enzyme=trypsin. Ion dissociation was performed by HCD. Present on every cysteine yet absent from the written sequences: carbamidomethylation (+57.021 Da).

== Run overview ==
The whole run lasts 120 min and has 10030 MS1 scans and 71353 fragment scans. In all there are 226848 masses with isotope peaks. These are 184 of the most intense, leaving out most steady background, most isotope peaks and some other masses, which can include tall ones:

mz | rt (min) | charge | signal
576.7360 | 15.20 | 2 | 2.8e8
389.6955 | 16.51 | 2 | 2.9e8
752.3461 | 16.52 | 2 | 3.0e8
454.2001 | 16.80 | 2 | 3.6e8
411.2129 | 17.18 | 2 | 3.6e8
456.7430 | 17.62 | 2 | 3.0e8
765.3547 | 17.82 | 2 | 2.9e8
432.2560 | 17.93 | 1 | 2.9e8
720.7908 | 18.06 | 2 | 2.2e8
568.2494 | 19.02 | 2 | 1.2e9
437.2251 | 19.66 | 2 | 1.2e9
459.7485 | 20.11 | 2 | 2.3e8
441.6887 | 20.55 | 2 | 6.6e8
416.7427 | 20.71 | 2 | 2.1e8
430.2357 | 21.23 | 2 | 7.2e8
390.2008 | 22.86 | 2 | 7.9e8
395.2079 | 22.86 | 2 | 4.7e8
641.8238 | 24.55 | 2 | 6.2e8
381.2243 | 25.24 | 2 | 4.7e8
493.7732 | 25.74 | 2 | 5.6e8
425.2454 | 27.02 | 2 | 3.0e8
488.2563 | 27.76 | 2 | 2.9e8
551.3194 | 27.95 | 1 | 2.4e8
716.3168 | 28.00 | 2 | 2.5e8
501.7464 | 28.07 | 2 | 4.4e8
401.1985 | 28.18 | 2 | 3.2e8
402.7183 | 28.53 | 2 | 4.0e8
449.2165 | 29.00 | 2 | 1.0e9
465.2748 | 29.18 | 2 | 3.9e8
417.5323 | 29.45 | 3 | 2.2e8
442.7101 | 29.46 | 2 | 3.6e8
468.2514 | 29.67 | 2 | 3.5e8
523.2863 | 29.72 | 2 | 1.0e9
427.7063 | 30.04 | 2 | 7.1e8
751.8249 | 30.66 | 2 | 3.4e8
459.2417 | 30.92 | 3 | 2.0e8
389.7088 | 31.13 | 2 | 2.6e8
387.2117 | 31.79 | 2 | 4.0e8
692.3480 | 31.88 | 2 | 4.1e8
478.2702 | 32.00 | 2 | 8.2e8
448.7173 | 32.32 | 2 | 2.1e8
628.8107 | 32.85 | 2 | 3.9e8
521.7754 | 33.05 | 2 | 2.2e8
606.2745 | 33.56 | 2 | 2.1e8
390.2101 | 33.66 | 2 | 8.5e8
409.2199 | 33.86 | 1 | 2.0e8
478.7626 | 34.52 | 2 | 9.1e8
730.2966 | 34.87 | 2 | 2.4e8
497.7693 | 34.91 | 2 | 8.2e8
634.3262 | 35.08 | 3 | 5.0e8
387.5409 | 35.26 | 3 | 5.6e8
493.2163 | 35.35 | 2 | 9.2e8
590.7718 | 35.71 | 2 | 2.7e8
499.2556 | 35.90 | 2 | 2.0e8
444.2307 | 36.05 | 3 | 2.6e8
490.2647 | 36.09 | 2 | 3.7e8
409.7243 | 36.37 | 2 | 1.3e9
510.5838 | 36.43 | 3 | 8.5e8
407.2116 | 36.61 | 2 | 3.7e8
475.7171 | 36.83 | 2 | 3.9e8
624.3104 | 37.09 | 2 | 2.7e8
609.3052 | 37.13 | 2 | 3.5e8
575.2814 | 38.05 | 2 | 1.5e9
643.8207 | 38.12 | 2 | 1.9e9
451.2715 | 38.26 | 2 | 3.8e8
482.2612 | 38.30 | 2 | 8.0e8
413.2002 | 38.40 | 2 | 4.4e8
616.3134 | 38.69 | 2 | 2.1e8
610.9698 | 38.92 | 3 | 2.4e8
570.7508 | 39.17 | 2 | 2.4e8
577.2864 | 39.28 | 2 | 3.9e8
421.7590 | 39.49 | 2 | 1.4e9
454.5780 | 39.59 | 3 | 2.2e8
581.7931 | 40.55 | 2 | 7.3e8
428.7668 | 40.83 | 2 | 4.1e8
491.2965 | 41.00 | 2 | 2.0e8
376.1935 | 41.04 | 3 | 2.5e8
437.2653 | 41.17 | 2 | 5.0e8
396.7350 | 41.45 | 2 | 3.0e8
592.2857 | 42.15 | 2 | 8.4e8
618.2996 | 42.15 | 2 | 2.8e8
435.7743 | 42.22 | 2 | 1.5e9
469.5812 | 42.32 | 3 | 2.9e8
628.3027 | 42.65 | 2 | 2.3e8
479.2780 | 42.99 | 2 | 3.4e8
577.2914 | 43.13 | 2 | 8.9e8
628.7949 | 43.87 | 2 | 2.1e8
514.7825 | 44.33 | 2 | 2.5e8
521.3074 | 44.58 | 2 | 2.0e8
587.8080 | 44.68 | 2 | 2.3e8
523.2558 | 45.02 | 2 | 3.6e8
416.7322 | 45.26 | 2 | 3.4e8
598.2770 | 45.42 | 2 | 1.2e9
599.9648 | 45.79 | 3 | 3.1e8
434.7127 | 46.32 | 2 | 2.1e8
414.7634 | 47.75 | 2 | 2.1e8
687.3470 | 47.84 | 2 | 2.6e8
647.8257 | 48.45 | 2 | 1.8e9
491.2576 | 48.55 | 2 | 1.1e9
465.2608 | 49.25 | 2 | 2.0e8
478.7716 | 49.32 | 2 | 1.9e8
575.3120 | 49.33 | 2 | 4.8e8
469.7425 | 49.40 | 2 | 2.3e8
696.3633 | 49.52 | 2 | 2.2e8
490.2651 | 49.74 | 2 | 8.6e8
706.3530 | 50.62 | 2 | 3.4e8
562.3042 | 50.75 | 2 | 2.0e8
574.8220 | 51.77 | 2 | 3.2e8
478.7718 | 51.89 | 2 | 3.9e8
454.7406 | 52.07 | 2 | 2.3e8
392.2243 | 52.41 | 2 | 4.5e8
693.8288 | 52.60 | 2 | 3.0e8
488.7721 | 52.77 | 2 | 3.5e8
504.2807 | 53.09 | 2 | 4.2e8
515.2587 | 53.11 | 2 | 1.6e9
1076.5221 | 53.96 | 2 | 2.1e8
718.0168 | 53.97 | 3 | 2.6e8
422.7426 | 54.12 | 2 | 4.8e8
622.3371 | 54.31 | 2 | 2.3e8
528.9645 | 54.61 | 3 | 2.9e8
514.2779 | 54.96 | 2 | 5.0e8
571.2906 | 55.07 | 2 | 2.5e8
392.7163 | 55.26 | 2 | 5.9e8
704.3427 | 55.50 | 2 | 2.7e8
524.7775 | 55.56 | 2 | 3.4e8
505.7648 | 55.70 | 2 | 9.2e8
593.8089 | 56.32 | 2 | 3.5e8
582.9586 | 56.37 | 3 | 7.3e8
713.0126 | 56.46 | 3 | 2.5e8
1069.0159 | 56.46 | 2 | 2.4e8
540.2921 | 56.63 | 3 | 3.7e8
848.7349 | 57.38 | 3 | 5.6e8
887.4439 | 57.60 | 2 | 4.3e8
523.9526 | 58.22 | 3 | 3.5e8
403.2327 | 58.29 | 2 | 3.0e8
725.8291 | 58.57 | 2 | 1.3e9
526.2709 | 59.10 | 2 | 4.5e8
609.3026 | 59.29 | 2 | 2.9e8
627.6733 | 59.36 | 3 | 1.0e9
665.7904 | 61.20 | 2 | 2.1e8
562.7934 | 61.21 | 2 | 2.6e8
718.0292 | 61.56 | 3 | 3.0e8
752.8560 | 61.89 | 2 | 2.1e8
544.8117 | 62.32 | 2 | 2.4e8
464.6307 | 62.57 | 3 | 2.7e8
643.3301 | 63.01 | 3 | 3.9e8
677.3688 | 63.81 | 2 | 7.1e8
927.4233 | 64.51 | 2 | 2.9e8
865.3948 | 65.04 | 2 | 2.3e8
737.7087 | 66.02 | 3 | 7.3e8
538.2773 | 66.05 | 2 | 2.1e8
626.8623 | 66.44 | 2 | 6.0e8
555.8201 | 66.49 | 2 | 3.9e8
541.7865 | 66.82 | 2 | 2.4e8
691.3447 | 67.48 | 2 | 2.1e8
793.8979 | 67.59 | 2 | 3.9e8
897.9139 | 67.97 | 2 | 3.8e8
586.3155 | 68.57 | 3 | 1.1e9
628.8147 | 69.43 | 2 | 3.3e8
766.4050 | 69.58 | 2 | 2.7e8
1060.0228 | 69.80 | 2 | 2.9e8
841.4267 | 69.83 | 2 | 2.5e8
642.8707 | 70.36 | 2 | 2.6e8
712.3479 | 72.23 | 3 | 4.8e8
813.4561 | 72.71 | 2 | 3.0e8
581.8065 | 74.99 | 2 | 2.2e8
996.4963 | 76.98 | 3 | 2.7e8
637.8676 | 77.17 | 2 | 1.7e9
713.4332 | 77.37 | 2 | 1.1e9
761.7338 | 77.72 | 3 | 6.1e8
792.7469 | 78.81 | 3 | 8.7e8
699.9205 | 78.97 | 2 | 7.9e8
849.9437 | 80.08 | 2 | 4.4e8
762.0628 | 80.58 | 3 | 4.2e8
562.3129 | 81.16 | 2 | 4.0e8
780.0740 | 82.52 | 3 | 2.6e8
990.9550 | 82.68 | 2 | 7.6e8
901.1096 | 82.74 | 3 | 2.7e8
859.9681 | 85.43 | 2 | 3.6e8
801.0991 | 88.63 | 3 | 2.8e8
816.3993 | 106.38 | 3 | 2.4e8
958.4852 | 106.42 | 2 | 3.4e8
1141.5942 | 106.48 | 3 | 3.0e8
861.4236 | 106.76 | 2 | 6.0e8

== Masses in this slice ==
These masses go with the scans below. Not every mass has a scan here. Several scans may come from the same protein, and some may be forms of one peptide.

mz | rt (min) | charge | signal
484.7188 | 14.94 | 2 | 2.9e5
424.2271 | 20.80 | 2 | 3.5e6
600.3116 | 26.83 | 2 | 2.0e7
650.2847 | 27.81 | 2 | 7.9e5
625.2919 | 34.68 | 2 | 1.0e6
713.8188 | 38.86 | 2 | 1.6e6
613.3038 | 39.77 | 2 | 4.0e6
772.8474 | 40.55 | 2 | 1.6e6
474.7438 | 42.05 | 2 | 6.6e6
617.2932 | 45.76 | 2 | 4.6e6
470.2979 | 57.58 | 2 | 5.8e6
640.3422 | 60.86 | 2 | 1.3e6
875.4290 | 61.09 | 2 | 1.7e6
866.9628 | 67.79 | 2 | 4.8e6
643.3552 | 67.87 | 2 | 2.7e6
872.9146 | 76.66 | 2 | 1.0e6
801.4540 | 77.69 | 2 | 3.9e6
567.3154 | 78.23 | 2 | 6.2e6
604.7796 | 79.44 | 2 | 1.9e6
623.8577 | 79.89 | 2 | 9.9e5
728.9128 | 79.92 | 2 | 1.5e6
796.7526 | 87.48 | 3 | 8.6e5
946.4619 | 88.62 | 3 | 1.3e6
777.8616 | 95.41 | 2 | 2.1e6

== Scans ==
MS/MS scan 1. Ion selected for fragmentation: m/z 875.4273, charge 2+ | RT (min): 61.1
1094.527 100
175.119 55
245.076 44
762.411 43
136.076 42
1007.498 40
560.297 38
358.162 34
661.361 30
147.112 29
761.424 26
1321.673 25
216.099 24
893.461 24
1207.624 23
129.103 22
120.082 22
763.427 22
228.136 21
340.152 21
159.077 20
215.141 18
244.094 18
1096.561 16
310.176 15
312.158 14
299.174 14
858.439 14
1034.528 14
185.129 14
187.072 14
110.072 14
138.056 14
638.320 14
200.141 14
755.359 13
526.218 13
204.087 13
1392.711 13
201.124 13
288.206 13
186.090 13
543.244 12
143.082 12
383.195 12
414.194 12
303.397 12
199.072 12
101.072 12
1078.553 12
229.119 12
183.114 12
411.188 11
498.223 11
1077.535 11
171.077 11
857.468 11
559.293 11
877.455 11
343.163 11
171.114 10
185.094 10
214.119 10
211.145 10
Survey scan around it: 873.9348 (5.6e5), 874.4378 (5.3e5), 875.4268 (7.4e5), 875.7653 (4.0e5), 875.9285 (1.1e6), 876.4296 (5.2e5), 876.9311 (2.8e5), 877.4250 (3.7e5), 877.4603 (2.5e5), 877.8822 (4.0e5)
First choice: EDLANLSNMTTSNAIR
Probability correct: 99%
Marked peaks: y10 (1094.527), y1 (175.119), b2 (245.076), y7 (762.411), y9 (1007.498), b3 (358.162), y6 (661.361), y12 (1321.673), y8 (893.461), y11 (1207.624), int(NL) (228.136), b3-H2O (340.152), int(LAN) (299.174), int(LA) (185.129), b6-H2O (638.320), int(NL-CO) (200.141), b5-NH3 (526.218), y13 (1392.711), int(LS) (201.124), y2 (288.206), int(AN) (186.090), b5 (543.244), int(DL) (229.119), int(LS-H2O) (183.114), b4-H2O (411.188)

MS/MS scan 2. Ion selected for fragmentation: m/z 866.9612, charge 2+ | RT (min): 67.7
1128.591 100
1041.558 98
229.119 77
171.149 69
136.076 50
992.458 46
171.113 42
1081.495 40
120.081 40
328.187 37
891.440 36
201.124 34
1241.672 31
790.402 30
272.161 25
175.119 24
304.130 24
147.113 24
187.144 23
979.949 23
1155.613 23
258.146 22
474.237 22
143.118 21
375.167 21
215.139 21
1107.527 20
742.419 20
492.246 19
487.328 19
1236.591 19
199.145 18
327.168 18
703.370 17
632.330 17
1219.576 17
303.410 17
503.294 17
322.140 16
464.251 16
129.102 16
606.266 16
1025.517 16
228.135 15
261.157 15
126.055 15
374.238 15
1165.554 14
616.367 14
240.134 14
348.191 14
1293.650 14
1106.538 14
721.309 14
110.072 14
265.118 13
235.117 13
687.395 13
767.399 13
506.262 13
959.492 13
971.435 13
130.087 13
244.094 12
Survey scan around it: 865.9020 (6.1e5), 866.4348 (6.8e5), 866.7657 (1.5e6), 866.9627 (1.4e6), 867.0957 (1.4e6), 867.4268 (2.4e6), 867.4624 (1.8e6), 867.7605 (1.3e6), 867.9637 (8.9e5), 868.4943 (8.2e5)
First choice: VASSFISPEQAELNLK
Probability correct: 99%
Marked peaks: y10 (1128.591), y9 (1041.558), b2 (171.113), imm. F (120.081), y11 (1241.672), int(SSF-H2O) (304.130), y1 (147.113), b3 (258.146), b5-H2O (474.237), a2 (143.118), b5 (492.246), y4 (487.328), b4-H2O (327.168), int(SSF) (322.140), a5 (464.251), y1-H2O (129.102), y3 (374.238), y5 (616.367), b3-H2O (240.134), int(SFI) (348.191), y1-NH3 (130.087)

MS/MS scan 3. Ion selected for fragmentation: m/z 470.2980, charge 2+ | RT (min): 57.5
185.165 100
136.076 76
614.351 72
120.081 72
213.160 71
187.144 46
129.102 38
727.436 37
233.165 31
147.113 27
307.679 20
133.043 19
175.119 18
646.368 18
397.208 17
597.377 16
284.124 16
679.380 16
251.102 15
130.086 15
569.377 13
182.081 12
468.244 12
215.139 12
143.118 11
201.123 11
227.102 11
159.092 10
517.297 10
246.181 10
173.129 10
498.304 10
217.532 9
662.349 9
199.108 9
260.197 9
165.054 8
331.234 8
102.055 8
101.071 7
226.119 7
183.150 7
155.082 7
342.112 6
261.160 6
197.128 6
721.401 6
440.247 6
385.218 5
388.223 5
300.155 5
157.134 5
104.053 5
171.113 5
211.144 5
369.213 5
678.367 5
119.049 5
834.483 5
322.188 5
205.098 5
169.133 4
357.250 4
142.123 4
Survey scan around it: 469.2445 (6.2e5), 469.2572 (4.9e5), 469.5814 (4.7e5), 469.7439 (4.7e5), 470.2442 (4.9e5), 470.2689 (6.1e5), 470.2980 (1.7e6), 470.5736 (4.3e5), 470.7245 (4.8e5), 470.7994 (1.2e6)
First choice: LVLPGELAK
Probability correct: 85%
Other contenders: another sequence or form (15%)
Marked peaks: a2 (185.165), y6 (614.351), b2 (213.160), y1-H2O (129.102), y7 (727.436), y1 (147.113), y6^2 (307.679), int(LPGE) (397.208), int(PGE) (284.124), y1-NH3 (130.086), int(PGELA) (468.244), y2-NH3 (201.123), y5 (517.297), y3 (331.234), imm. E (102.055), int(GEL) (300.155)

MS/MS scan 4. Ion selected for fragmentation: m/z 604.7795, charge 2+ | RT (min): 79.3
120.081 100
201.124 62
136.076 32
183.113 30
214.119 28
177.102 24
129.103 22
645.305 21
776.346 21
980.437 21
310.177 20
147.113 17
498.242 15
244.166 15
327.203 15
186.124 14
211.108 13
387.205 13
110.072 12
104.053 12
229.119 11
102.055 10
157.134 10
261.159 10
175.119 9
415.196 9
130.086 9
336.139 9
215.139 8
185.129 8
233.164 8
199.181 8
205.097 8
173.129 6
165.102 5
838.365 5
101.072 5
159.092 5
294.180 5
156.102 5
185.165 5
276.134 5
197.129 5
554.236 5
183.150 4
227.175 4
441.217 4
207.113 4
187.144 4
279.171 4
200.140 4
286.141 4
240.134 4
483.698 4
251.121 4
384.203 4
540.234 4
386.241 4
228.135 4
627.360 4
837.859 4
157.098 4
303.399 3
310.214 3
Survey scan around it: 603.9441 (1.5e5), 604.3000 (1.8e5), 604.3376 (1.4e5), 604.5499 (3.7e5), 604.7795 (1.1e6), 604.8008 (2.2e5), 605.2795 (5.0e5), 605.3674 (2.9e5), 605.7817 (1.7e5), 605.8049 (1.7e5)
First choice: EVGFMFGMYK
Probability correct: 99%
Marked peaks: imm. F (120.081), a2 (201.124), imm. Y (136.076), int(GF-CO) (177.102), y1-H2O (129.103), y5 (645.305), y6 (776.346), y8 (980.437), y2 (310.177), y1 (147.113), y4 (498.242), b2-H2O (211.108), imm. M (104.053), b2 (229.119), a1 (102.055), b4-H2O (415.196), y1-NH3 (130.086), int(GFM) (336.139), int(GF) (205.097), y3 (441.217), b3 (286.141), int(VG) (157.098)

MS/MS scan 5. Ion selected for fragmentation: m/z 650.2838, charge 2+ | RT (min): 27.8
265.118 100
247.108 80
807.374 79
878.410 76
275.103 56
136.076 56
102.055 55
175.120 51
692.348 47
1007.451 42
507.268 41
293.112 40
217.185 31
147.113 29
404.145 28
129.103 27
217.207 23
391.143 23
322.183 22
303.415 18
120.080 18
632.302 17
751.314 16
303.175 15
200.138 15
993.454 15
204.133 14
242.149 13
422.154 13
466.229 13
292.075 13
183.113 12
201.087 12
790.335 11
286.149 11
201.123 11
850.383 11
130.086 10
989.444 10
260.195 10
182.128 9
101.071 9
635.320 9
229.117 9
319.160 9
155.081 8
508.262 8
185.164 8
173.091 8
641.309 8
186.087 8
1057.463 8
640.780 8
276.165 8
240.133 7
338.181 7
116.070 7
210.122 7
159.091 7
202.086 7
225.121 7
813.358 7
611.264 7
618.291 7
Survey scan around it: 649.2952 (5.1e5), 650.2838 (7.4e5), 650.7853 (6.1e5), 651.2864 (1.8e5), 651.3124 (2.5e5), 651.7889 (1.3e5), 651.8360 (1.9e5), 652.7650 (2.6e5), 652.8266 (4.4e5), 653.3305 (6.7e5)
First choice: EYEAN[+0.9840]GQGFQR
Probability correct: 99%
Marked peaks: a2 (265.118), y7 (807.374), y8 (878.410), b2-H2O (275.103), imm. Y (136.076), a1 (102.055), y1 (175.120), y6 (692.348), y9 (1007.451), y4 (507.268), b2 (293.112), b3-H2O (404.145), imm. F (120.080), y2 (303.175), b3 (422.154), int(EA) (201.087), y7-NH3 (790.335), y2-NH3 (286.149), y9-H2O (989.444), imm. Q (101.071), y5 (635.320), int(EA-CO) (173.091), int(GQ) (186.087), y5-NH3 (618.291)

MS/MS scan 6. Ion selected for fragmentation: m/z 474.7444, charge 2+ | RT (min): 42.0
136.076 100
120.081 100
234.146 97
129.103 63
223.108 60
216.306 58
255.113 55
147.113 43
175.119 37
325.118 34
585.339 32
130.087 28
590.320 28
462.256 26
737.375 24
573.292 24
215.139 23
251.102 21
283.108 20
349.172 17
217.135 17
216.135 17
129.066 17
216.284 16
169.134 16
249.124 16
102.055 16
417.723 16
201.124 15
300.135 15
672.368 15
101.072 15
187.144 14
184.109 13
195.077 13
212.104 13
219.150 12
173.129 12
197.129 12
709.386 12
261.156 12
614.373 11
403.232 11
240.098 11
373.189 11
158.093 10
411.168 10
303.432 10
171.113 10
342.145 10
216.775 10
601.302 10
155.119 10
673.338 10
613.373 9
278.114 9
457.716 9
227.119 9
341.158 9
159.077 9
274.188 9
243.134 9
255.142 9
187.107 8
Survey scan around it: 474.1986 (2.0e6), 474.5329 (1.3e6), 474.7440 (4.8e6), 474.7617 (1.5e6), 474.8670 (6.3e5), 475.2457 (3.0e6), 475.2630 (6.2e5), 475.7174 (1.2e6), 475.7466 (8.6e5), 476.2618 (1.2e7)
First choice: NPFQLDSK
Probability correct: 99%
Marked peaks: imm. F (120.081), y2 (234.146), y1-H2O (129.103), y1 (147.113), y1-NH3 (130.087), y5 (590.320), y4 (462.256), y5-NH3 (573.292), y3 (349.172), y2-H2O (216.135), y7^2 (417.723), imm. Q (101.072), a2 (184.109), b2-NH3 (195.077), b2 (212.104), int(PFQ) (373.189), b3-NH3 (342.145), int(PFQLD) (601.302), b3-H2O (341.158)

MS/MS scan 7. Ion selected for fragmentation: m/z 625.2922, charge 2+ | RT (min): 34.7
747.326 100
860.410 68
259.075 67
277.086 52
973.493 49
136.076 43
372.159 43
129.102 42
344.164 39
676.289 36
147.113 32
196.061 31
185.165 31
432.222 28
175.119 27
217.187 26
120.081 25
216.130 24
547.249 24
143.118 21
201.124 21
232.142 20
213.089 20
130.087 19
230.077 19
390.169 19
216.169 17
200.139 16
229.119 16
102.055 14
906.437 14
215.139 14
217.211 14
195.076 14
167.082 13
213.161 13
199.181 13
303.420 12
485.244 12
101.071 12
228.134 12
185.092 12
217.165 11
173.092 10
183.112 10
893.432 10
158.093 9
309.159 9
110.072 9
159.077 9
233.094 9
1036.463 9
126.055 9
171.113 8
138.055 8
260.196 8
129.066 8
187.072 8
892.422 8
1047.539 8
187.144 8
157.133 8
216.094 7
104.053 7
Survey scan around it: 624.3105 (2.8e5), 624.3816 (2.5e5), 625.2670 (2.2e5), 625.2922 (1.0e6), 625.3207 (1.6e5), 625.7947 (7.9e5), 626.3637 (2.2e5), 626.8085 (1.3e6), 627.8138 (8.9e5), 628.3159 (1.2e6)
First choice: EM[+15.9949]ILAEN[+0.9840]AEGR
Probability correct: 99%
Marked peaks: y7 (747.326), y8 (860.410), b2-H2O (259.075), b2 (277.086), y9 (973.493), b3-H2O (372.159), y6 (676.289), y4 (432.222), y1 (175.119), y5 (547.249), y2 (232.142), b2-CH4SO (213.089), b3 (390.169), a1 (102.055), b4-H2O (485.244), y1-NH3 (158.093), int(N[+0.9840]A-CO) (159.077), int(N[+0.9840]A) (187.072), imm. M (104.053)

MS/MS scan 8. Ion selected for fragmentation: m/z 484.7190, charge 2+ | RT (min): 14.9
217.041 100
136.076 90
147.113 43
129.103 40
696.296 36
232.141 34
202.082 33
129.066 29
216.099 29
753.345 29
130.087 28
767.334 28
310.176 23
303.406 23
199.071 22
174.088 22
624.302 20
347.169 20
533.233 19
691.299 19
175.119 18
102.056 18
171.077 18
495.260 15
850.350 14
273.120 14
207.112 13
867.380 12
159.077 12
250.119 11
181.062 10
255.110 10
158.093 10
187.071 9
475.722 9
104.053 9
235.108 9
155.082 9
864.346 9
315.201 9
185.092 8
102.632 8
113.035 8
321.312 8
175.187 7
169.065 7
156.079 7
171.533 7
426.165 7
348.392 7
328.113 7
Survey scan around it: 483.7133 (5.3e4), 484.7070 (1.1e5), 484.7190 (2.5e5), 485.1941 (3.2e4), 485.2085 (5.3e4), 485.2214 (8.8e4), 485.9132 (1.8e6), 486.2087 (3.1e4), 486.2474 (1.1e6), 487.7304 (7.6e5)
First choice: TNEENAYK
Probability correct: 99%
Marked peaks: imm. Y (136.076), y1 (147.113), y1-H2O (129.103), b2 (216.099), y6 (753.345), y1-NH3 (130.087), y2 (310.176), b2-NH3 (199.071), y5 (624.302), imm. E (102.056), y4 (495.260), y7-NH3 (850.350), y7 (867.380), precursor-H2O^2 (475.722), b3-NH3 (328.113)

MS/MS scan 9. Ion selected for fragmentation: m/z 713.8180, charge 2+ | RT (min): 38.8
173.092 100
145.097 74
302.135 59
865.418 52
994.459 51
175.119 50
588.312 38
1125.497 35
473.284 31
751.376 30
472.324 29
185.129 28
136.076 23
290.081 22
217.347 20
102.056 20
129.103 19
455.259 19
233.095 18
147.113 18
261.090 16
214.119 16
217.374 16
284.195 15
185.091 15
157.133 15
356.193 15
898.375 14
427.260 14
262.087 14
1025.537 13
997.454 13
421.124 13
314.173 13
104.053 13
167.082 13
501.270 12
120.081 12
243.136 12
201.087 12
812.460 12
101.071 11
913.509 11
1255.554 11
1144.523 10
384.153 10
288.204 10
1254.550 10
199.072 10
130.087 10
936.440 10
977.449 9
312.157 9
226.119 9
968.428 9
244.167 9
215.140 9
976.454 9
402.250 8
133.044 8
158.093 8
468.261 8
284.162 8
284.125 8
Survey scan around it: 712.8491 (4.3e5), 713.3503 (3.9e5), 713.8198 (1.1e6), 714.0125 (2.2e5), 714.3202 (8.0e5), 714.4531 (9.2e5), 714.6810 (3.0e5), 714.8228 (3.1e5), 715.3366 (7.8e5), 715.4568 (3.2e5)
First choice: TAEMENYDANIR
Probability correct: 99%
Marked peaks: b2 (173.092), a2 (145.097), b3 (302.135), y7 (865.418), y8 (994.459), y1 (175.119), y5 (588.312), y9 (1125.497), y4 (473.284), y6 (751.376), imm. Y (136.076), imm. E (102.056), int(EM-CO) (233.095), int(EM) (261.090), imm. M (104.053), int(AE) (201.087), y10 13C (1255.554), y2 (288.204), y10 (1254.550), y8-H2O (976.454), y3 (402.250), y1-NH3 (158.093), b3-H2O (284.125)

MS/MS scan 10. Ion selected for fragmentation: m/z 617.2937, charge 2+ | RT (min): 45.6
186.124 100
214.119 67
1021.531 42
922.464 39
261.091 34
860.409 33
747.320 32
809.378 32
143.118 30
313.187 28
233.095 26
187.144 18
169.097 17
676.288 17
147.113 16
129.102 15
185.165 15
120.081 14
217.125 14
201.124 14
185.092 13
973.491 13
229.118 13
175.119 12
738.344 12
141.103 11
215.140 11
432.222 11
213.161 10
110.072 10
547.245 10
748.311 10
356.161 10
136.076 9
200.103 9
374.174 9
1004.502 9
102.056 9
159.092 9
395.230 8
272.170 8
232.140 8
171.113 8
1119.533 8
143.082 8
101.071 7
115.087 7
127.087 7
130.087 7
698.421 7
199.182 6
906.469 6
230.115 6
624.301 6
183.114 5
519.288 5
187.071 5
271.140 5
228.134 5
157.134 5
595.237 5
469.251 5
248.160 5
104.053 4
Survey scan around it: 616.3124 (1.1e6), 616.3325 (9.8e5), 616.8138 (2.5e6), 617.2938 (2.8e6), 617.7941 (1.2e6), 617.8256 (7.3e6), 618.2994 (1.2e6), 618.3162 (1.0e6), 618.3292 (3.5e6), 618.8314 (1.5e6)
Relative to scan 7, the neutral mass is about 16.00 Da lighter. Recurring here: scan 7's y1, y2, y4, y5, y6, y7, y8 and y9. Shifted by that mass: that scan's b2 to 261.091, b3 to 374.174.
First choice: EMILAEN[+0.9840]AEGR
Probability correct: 99%
Marked peaks: b2 (261.091), y8 (860.409), y7 (747.320), a2 (233.095), y6 (676.288), y9 (973.491), y1 (175.119), y4 (432.222), y5 (547.245), b3-H2O (356.161), b3 (374.174), a1 (102.056), y2 (232.140), b4-H2O (469.251), imm. M (104.053)

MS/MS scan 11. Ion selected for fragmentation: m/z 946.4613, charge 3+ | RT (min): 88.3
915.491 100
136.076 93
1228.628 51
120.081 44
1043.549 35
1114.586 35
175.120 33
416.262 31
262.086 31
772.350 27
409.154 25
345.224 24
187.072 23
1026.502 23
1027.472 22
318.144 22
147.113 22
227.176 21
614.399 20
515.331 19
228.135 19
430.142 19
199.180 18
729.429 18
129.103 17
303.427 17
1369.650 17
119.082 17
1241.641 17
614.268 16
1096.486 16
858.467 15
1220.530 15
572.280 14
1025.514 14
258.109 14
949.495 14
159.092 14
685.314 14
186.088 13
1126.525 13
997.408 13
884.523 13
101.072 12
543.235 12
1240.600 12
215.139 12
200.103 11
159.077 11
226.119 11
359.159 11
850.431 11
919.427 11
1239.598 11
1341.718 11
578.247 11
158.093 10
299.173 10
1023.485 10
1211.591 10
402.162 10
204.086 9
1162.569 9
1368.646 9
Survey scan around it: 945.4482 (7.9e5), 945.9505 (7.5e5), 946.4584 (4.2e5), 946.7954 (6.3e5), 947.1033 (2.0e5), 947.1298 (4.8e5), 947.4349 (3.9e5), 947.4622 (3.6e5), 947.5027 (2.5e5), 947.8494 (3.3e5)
First choice: none found

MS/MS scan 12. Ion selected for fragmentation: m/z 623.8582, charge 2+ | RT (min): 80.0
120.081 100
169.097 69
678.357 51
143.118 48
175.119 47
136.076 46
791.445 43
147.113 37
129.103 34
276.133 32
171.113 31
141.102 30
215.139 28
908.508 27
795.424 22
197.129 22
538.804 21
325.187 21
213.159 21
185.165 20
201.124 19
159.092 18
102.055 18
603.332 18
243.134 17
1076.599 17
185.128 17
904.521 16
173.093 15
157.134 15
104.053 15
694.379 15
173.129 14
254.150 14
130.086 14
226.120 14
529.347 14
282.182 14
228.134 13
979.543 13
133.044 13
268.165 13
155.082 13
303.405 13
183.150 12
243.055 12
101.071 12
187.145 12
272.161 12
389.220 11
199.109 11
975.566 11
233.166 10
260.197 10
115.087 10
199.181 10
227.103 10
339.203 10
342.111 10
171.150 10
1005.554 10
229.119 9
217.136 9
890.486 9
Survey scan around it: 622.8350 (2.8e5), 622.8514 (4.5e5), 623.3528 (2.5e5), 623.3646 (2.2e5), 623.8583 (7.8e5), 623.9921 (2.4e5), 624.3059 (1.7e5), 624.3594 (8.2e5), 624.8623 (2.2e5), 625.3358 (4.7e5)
First choice: GLPALTASEFLK
Probability correct: 99%
Marked peaks: imm. F (120.081), a2 (143.118), y1 (147.113), y1-H2O (129.103), b2 (171.113), y8 (908.508), y7 (795.424), y10^2 (538.804), imm. E (102.055), y10 (1076.599), y6 (694.379), y1-NH3 (130.086), int(LPA) (282.182), y9 (979.543), b3 (268.165), y2 (260.197), b4 (339.203)

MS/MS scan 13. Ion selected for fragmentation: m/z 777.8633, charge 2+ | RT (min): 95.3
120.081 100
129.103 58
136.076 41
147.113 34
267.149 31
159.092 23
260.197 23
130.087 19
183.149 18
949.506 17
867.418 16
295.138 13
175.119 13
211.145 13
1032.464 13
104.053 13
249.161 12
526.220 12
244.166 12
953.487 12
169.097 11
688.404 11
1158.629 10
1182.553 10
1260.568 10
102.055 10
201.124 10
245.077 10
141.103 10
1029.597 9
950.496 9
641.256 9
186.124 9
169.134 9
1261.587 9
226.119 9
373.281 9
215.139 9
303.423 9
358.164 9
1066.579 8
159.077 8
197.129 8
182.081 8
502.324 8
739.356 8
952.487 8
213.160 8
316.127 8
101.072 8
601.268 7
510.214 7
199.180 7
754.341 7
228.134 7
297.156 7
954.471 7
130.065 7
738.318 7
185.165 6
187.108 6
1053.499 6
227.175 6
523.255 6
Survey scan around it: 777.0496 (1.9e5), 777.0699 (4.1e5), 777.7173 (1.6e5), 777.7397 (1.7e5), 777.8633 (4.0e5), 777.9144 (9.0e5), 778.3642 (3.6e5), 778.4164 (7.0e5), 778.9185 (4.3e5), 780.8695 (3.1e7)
First choice: FFLDPGHMSPMLY
Probability correct: 70%
Other contenders: another sequence or form (30%)
Marked peaks: imm. F (120.081), imm. Y (136.076), a2 (267.149), b9 (1032.464), imm. M (104.053), b11 (1260.568), y1 (182.081), int(PGHMS) (510.214), b4 (523.255)

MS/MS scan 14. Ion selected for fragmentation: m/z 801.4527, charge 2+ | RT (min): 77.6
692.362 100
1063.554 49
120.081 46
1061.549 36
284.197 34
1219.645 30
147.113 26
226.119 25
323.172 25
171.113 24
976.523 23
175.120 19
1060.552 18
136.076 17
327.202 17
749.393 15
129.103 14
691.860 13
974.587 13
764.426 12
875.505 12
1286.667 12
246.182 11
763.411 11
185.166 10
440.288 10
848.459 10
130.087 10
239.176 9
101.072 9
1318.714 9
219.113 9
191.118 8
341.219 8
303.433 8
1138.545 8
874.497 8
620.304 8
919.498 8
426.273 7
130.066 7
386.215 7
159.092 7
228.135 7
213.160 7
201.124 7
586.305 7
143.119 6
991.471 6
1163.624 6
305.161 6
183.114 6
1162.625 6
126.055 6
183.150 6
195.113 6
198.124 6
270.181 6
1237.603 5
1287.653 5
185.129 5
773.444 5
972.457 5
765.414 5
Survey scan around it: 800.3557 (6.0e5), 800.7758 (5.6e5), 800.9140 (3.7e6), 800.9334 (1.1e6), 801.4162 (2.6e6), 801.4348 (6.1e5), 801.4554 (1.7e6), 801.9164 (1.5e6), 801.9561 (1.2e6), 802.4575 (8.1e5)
First choice: VAIVGVSGAVGQEFLR
Probability correct: 99%
Marked peaks: y10 (1063.554), imm. F (120.081), b3 (284.197), y12 (1219.645), b2 (171.113), y9 (976.523), y1 (175.120), y6 (749.393), int(IV-CO) (185.166), b5 (440.288), y7 (848.459), imm. Q (101.072), y13 (1318.714), int(AIVG) (341.219), y8 (919.498), int(GAV) (228.135), int(IV) (213.160), a2 (143.119), y11 13C (1163.624), y11 (1162.625), int(IVG) (270.181), int(AI) (185.129)

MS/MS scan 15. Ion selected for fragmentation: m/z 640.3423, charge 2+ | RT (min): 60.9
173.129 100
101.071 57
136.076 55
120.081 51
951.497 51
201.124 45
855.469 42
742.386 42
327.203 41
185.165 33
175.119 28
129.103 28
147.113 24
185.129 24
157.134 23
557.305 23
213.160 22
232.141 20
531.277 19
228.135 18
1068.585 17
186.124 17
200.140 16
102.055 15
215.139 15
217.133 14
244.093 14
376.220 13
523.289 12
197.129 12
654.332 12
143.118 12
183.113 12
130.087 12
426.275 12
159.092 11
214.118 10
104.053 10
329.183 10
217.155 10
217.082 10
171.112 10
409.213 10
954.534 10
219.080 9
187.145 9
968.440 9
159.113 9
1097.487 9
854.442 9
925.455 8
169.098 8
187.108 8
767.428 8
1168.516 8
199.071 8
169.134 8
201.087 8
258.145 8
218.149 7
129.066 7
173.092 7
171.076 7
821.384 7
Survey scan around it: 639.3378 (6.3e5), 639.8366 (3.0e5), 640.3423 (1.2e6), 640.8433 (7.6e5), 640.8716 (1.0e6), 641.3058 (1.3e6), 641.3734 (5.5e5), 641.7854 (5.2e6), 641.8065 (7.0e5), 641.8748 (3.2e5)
First choice: SIQPSLMFTQK
Probability correct: 99%
Marked peaks: a2 (173.129), imm. Q (101.071), imm. F (120.081), y8 (951.497), b2 (201.124), y1-H2O (129.103), y1 (147.113), y9-H2O^2 (531.277), y3 (376.220), y4 (523.289), y5 (654.332), b2-H2O (183.113), y1-NH3 (130.087), imm. M (104.053), b3 (329.183), b4-NH3 (409.213), y7 (854.442), y2-NH3 (258.145)

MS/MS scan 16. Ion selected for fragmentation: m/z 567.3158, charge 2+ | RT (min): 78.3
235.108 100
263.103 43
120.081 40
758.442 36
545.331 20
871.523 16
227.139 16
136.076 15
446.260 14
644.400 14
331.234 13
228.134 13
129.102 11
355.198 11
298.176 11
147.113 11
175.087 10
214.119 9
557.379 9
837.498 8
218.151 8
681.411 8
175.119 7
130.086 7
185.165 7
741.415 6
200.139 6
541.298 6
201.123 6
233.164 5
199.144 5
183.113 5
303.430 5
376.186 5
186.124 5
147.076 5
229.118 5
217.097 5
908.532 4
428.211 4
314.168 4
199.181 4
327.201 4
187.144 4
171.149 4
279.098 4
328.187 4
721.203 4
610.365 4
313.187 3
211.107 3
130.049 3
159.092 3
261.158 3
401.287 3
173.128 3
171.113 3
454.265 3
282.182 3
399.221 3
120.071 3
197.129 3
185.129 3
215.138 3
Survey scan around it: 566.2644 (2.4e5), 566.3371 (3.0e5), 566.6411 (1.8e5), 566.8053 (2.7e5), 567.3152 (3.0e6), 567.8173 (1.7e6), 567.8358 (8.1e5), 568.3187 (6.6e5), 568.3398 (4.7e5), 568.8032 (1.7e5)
First choice: DFINVVDLAK
Probability correct: 99%
Marked peaks: a2 (235.108), b2 (263.103), imm. F (120.081), y7 (758.442), y5 (545.331), y8 (871.523), y4 (446.260), y6 (644.400), y3 (331.234), int(IN) (228.134), y1-H2O (129.102), y1 (147.113), int(NV) (214.119), y2 (218.151), y1-NH3 (130.086), y7-NH3 (741.415), y2-H2O (200.139), y2-NH3 (201.123), int(FI-CO) (233.164), int(VV) (199.144), b3 (376.186), int(NV-CO) (186.124), int(DL) (229.118), int(NVVD) (428.211), int(INV) (327.201), int(VV-CO) (171.149), int(VDL) (328.187), int(NVV) (313.187), int(FI) (261.158), int(LA) (185.129)

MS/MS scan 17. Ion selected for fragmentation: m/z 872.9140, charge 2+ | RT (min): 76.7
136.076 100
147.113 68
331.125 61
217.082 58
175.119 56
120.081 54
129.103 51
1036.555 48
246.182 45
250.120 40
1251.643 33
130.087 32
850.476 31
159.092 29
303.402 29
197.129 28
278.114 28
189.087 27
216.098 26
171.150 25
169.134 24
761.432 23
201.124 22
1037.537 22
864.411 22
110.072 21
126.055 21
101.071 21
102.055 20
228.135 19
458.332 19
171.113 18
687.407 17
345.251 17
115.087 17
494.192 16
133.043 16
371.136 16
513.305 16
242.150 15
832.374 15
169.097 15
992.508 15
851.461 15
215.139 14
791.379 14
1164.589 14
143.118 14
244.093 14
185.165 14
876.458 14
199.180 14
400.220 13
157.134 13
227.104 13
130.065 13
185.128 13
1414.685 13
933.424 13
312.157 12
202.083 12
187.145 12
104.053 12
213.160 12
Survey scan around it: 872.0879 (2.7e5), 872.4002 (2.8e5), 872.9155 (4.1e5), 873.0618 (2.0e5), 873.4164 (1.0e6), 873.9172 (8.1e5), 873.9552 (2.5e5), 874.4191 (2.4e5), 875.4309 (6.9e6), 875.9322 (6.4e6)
First choice: SENYSQWYNDLVVK
Probability correct: 99%
Marked peaks: imm. Y (136.076), y1 (147.113), b3 (331.125), b2 (217.082), y1-H2O (129.103), y8 (1036.555), y2 (246.182), int(NY-CO) (250.120), y10 (1251.643), y1-NH3 (130.087), y7 (850.476), imm. W (159.092), int(NY) (278.114), a2 (189.087), int(SQ) (216.098), precursor-NH3^2 (864.411), imm. Q (101.071), imm. E (102.055), y4 (458.332), y6 (687.407), y3 (345.251), b4 (494.192), int(EN) (244.093), int(LV-CO) (185.165), y11 (1414.685), int(LV) (213.160)

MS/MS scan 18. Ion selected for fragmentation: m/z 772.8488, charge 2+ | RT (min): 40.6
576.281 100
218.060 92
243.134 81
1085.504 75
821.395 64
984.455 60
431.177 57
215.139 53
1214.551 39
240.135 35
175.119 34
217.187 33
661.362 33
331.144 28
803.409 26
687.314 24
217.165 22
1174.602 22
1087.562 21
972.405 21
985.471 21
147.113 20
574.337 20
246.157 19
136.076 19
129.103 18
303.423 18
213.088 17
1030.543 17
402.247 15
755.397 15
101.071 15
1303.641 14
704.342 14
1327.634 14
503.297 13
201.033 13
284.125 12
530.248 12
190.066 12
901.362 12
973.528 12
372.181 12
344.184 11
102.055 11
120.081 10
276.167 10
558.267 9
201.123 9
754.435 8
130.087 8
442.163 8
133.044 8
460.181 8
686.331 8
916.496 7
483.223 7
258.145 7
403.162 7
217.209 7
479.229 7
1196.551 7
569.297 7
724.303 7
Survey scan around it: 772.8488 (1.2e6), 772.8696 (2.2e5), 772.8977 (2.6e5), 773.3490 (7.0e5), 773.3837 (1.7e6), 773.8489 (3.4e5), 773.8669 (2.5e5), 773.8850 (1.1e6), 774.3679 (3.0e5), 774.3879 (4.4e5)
First choice: GCLETYCSATGVAR
Probability correct: 99%
Marked peaks: b2 (218.060), y10 (1085.504), y8 (821.395), y9 (984.455), y11 (1214.551), int(TGV-H2O) (240.135), y1 (175.119), y7 (661.362), b3 (331.144), y6 (574.337), y2 (246.157), imm. Y (136.076), y4 (402.247), y12 (1327.634), y5 (503.297), a2 (190.066), int(LET) (344.184), imm. E (102.055), imm. C(cam) (133.044), int(TGV) (258.145), b6 (724.303)
Probable co-eluting peptide: LEESGGGLVQPGGSMK (2+, m/z 773.38): y1 (147.113), b2 (243.134), y5 (479.229), y6 (576.281), y7 (704.342), y8 (803.409), y9 (916.496), y11 (1030.543), y12 (1087.562), y14 (1303.641)

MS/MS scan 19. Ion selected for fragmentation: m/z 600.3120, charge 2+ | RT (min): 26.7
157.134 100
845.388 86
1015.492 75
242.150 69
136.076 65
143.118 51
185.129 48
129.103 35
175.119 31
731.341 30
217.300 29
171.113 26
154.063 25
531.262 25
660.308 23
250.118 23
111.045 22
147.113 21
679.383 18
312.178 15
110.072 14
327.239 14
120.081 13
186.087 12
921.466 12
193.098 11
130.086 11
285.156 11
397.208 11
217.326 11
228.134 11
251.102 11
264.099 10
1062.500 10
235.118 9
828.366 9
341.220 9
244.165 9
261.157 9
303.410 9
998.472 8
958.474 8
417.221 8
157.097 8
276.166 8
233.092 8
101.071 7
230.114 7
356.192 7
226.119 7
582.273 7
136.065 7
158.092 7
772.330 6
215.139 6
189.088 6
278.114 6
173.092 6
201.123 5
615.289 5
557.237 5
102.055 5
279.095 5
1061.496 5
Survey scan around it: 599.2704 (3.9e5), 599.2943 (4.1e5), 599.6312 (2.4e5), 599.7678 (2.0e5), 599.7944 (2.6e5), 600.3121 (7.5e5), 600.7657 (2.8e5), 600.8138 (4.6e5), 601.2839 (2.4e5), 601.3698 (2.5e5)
First choice: AIGINAENNQR
Probability correct: 99%
Marked peaks: a2 (157.134), y7 (845.388), y9 (1015.492), b3 (242.150), int(IG-CO) (143.118), b2 (185.129), y1 (175.119), y6 (731.341), int(IG) (171.113), y4 (531.262), y5 (660.308), int(NA) (186.087), int(GIN) (285.156), int(IN) (228.134), y7-NH3 (828.366), y9-NH3 (998.472), y8 (958.474), y3 (417.221), imm. Q (101.071), int(GINA) (356.192), y1-NH3 (158.092), imm. E (102.055)

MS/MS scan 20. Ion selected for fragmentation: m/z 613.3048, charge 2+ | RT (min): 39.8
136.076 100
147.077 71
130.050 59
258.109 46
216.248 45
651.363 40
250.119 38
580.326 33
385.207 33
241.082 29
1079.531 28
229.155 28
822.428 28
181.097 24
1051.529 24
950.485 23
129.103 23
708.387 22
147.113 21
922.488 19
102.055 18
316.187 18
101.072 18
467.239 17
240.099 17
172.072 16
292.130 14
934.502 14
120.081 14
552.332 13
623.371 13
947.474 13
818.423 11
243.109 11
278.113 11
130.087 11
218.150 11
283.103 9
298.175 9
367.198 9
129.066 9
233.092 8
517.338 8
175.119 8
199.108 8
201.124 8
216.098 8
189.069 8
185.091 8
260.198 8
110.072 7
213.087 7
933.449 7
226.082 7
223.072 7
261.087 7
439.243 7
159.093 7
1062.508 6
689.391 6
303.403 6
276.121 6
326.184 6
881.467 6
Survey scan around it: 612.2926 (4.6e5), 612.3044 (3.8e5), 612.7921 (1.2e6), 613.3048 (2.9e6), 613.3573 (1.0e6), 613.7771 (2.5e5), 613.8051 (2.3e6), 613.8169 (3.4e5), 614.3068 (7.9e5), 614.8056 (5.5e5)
First choice: RFYLAGNQEQ
Probability correct: 99%
Marked peaks: imm. Y (136.076), y1 (147.077), y1-NH3 (130.050), y2-H2O (258.109), b5 (651.363), b4 (580.326), b9 (1079.531), b7 (822.428), a9 (1051.529), b8 (950.485), b6 (708.387), a8 (922.488), imm. E (102.055), imm. Q (101.072), b3 (467.239), int(GN) (172.072), imm. F (120.081), a4 (552.332), a5 (623.371), int(NQ) (243.109), y1-H2O (129.066), a3 (439.243), b9-NH3 (1062.508), y2 (276.121), b5^2 (326.184)

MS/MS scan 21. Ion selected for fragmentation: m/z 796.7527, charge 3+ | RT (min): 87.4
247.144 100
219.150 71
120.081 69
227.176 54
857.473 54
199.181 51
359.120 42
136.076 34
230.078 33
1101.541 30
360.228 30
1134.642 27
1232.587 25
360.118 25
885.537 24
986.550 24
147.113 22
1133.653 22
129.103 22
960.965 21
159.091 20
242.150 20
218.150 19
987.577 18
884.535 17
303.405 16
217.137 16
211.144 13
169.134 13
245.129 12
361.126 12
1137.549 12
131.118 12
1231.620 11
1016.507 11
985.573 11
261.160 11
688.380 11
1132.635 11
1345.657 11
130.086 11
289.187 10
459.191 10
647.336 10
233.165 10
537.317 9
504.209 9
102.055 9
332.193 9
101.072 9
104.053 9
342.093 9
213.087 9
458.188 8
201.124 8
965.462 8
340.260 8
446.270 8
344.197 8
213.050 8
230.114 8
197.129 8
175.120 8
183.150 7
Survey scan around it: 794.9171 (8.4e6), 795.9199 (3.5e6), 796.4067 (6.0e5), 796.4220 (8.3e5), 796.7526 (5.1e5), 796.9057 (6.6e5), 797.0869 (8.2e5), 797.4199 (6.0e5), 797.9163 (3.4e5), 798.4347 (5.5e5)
First choice: LIIQPDYQSVSQWAAHYVAAK
Probability correct: 90%
Marked peaks: b2 (227.176), a2 (199.181), imm. Y (136.076), y1 (147.113), y1-H2O (129.103), y17^2 (960.965), imm. W (159.091), int(VAA) (242.150), y2 (218.150), y11 (1231.620), y6 (688.380), y1-NH3 (130.086), y3 (289.187), int(QPDY) (504.209), imm. Q (101.072), y2-NH3 (201.124), b3 (340.260)

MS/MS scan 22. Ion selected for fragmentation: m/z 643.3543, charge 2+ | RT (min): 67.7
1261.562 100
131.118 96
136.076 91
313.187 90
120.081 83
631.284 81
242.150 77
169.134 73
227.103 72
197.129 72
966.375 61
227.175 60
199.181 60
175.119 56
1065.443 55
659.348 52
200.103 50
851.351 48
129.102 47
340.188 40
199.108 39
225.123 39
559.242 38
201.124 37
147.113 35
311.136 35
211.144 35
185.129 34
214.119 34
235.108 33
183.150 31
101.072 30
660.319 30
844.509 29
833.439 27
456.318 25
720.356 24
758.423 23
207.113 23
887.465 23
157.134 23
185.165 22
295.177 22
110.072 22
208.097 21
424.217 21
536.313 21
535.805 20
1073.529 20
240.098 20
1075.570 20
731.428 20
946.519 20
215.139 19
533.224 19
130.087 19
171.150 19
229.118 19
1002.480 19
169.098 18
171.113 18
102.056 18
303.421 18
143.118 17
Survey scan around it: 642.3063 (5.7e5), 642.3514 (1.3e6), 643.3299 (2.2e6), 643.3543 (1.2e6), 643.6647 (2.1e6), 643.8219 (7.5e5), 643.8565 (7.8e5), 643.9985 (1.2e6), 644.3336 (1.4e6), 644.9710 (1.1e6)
First choice: IPEILLDTTDR
Probability correct: 90%
Marked peaks: y1 (175.119), b3 (340.188), b2 (211.144), a2 (183.150), y7 (833.439), y6 (720.356), y9 (1075.570), y8 (946.519), imm. E (102.056)
Probable co-eluting peptide: LQQALLPVVDYEHCSR (3+, m/z 643.33): b2 (242.150), y4 (559.242), y6 (851.351), y7 (966.375), y8 (1065.443), y10 (1261.562)

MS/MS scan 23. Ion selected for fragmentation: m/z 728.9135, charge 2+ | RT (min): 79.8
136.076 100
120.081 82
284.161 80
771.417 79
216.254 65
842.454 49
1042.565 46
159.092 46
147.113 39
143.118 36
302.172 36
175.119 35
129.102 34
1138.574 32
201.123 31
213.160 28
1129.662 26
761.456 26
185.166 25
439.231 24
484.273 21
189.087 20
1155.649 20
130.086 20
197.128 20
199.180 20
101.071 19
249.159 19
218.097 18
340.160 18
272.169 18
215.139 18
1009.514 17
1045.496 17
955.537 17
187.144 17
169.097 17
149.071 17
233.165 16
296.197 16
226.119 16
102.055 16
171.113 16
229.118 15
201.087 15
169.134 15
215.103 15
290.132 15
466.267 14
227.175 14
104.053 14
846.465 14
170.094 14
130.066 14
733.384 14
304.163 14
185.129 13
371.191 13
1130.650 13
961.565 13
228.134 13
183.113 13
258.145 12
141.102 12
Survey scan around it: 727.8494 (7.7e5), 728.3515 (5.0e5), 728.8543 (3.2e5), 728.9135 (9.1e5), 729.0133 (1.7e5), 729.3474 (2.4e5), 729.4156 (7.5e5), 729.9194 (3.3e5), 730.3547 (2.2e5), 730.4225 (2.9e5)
First choice: STILSLAPQNVWK
Probability correct: 99%
Marked peaks: b3-H2O (284.161), y6 (771.417), y7 (842.454), y9 (1042.565), imm. W (159.092), y1 (147.113), b3 (302.172), y1-H2O (129.102), int(PQNV) (439.231), b5-H2O (484.273), b2 (189.087), y10 (1155.649), y1-NH3 (130.086), imm. Q (101.071), int(PQN) (340.160), y8 (955.537)

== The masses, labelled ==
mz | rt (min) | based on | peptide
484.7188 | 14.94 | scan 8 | TNEENAYK
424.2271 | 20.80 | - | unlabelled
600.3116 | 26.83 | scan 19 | AIGINAENNQR
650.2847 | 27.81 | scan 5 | EYEAN[+0.9840]GQGFQR
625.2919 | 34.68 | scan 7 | EM[+15.9949]ILAEN[+0.9840]AEGR
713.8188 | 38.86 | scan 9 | TAEMENYDANIR
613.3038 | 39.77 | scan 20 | RFYLAGNQEQ
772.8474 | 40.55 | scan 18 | GCLETYCSATGVAR
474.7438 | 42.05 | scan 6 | NPFQLDSK
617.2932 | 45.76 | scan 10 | EMILAEN[+0.9840]AEGR
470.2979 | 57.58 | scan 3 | LVLPGELAK
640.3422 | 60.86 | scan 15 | SIQPSLMFTQK
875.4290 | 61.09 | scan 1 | EDLANLSNMTTSNAIR
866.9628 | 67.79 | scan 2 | VASSFISPEQAELNLK
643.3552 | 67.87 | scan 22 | IPEILLDTTDR
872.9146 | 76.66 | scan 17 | SENYSQWYNDLVVK
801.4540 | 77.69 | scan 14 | VAIVGVSGAVGQEFLR
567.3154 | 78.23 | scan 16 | DFINVVDLAK
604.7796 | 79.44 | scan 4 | EVGFMFGMYK
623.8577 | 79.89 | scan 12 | GLPALTASEFLK
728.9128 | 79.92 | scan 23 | STILSLAPQNVWK
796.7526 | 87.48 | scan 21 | LIIQPDYQSVSQWAAHYVAAK
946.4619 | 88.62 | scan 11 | unlabelled
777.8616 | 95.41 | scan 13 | FFLDPGHMSPMLY (uncertain)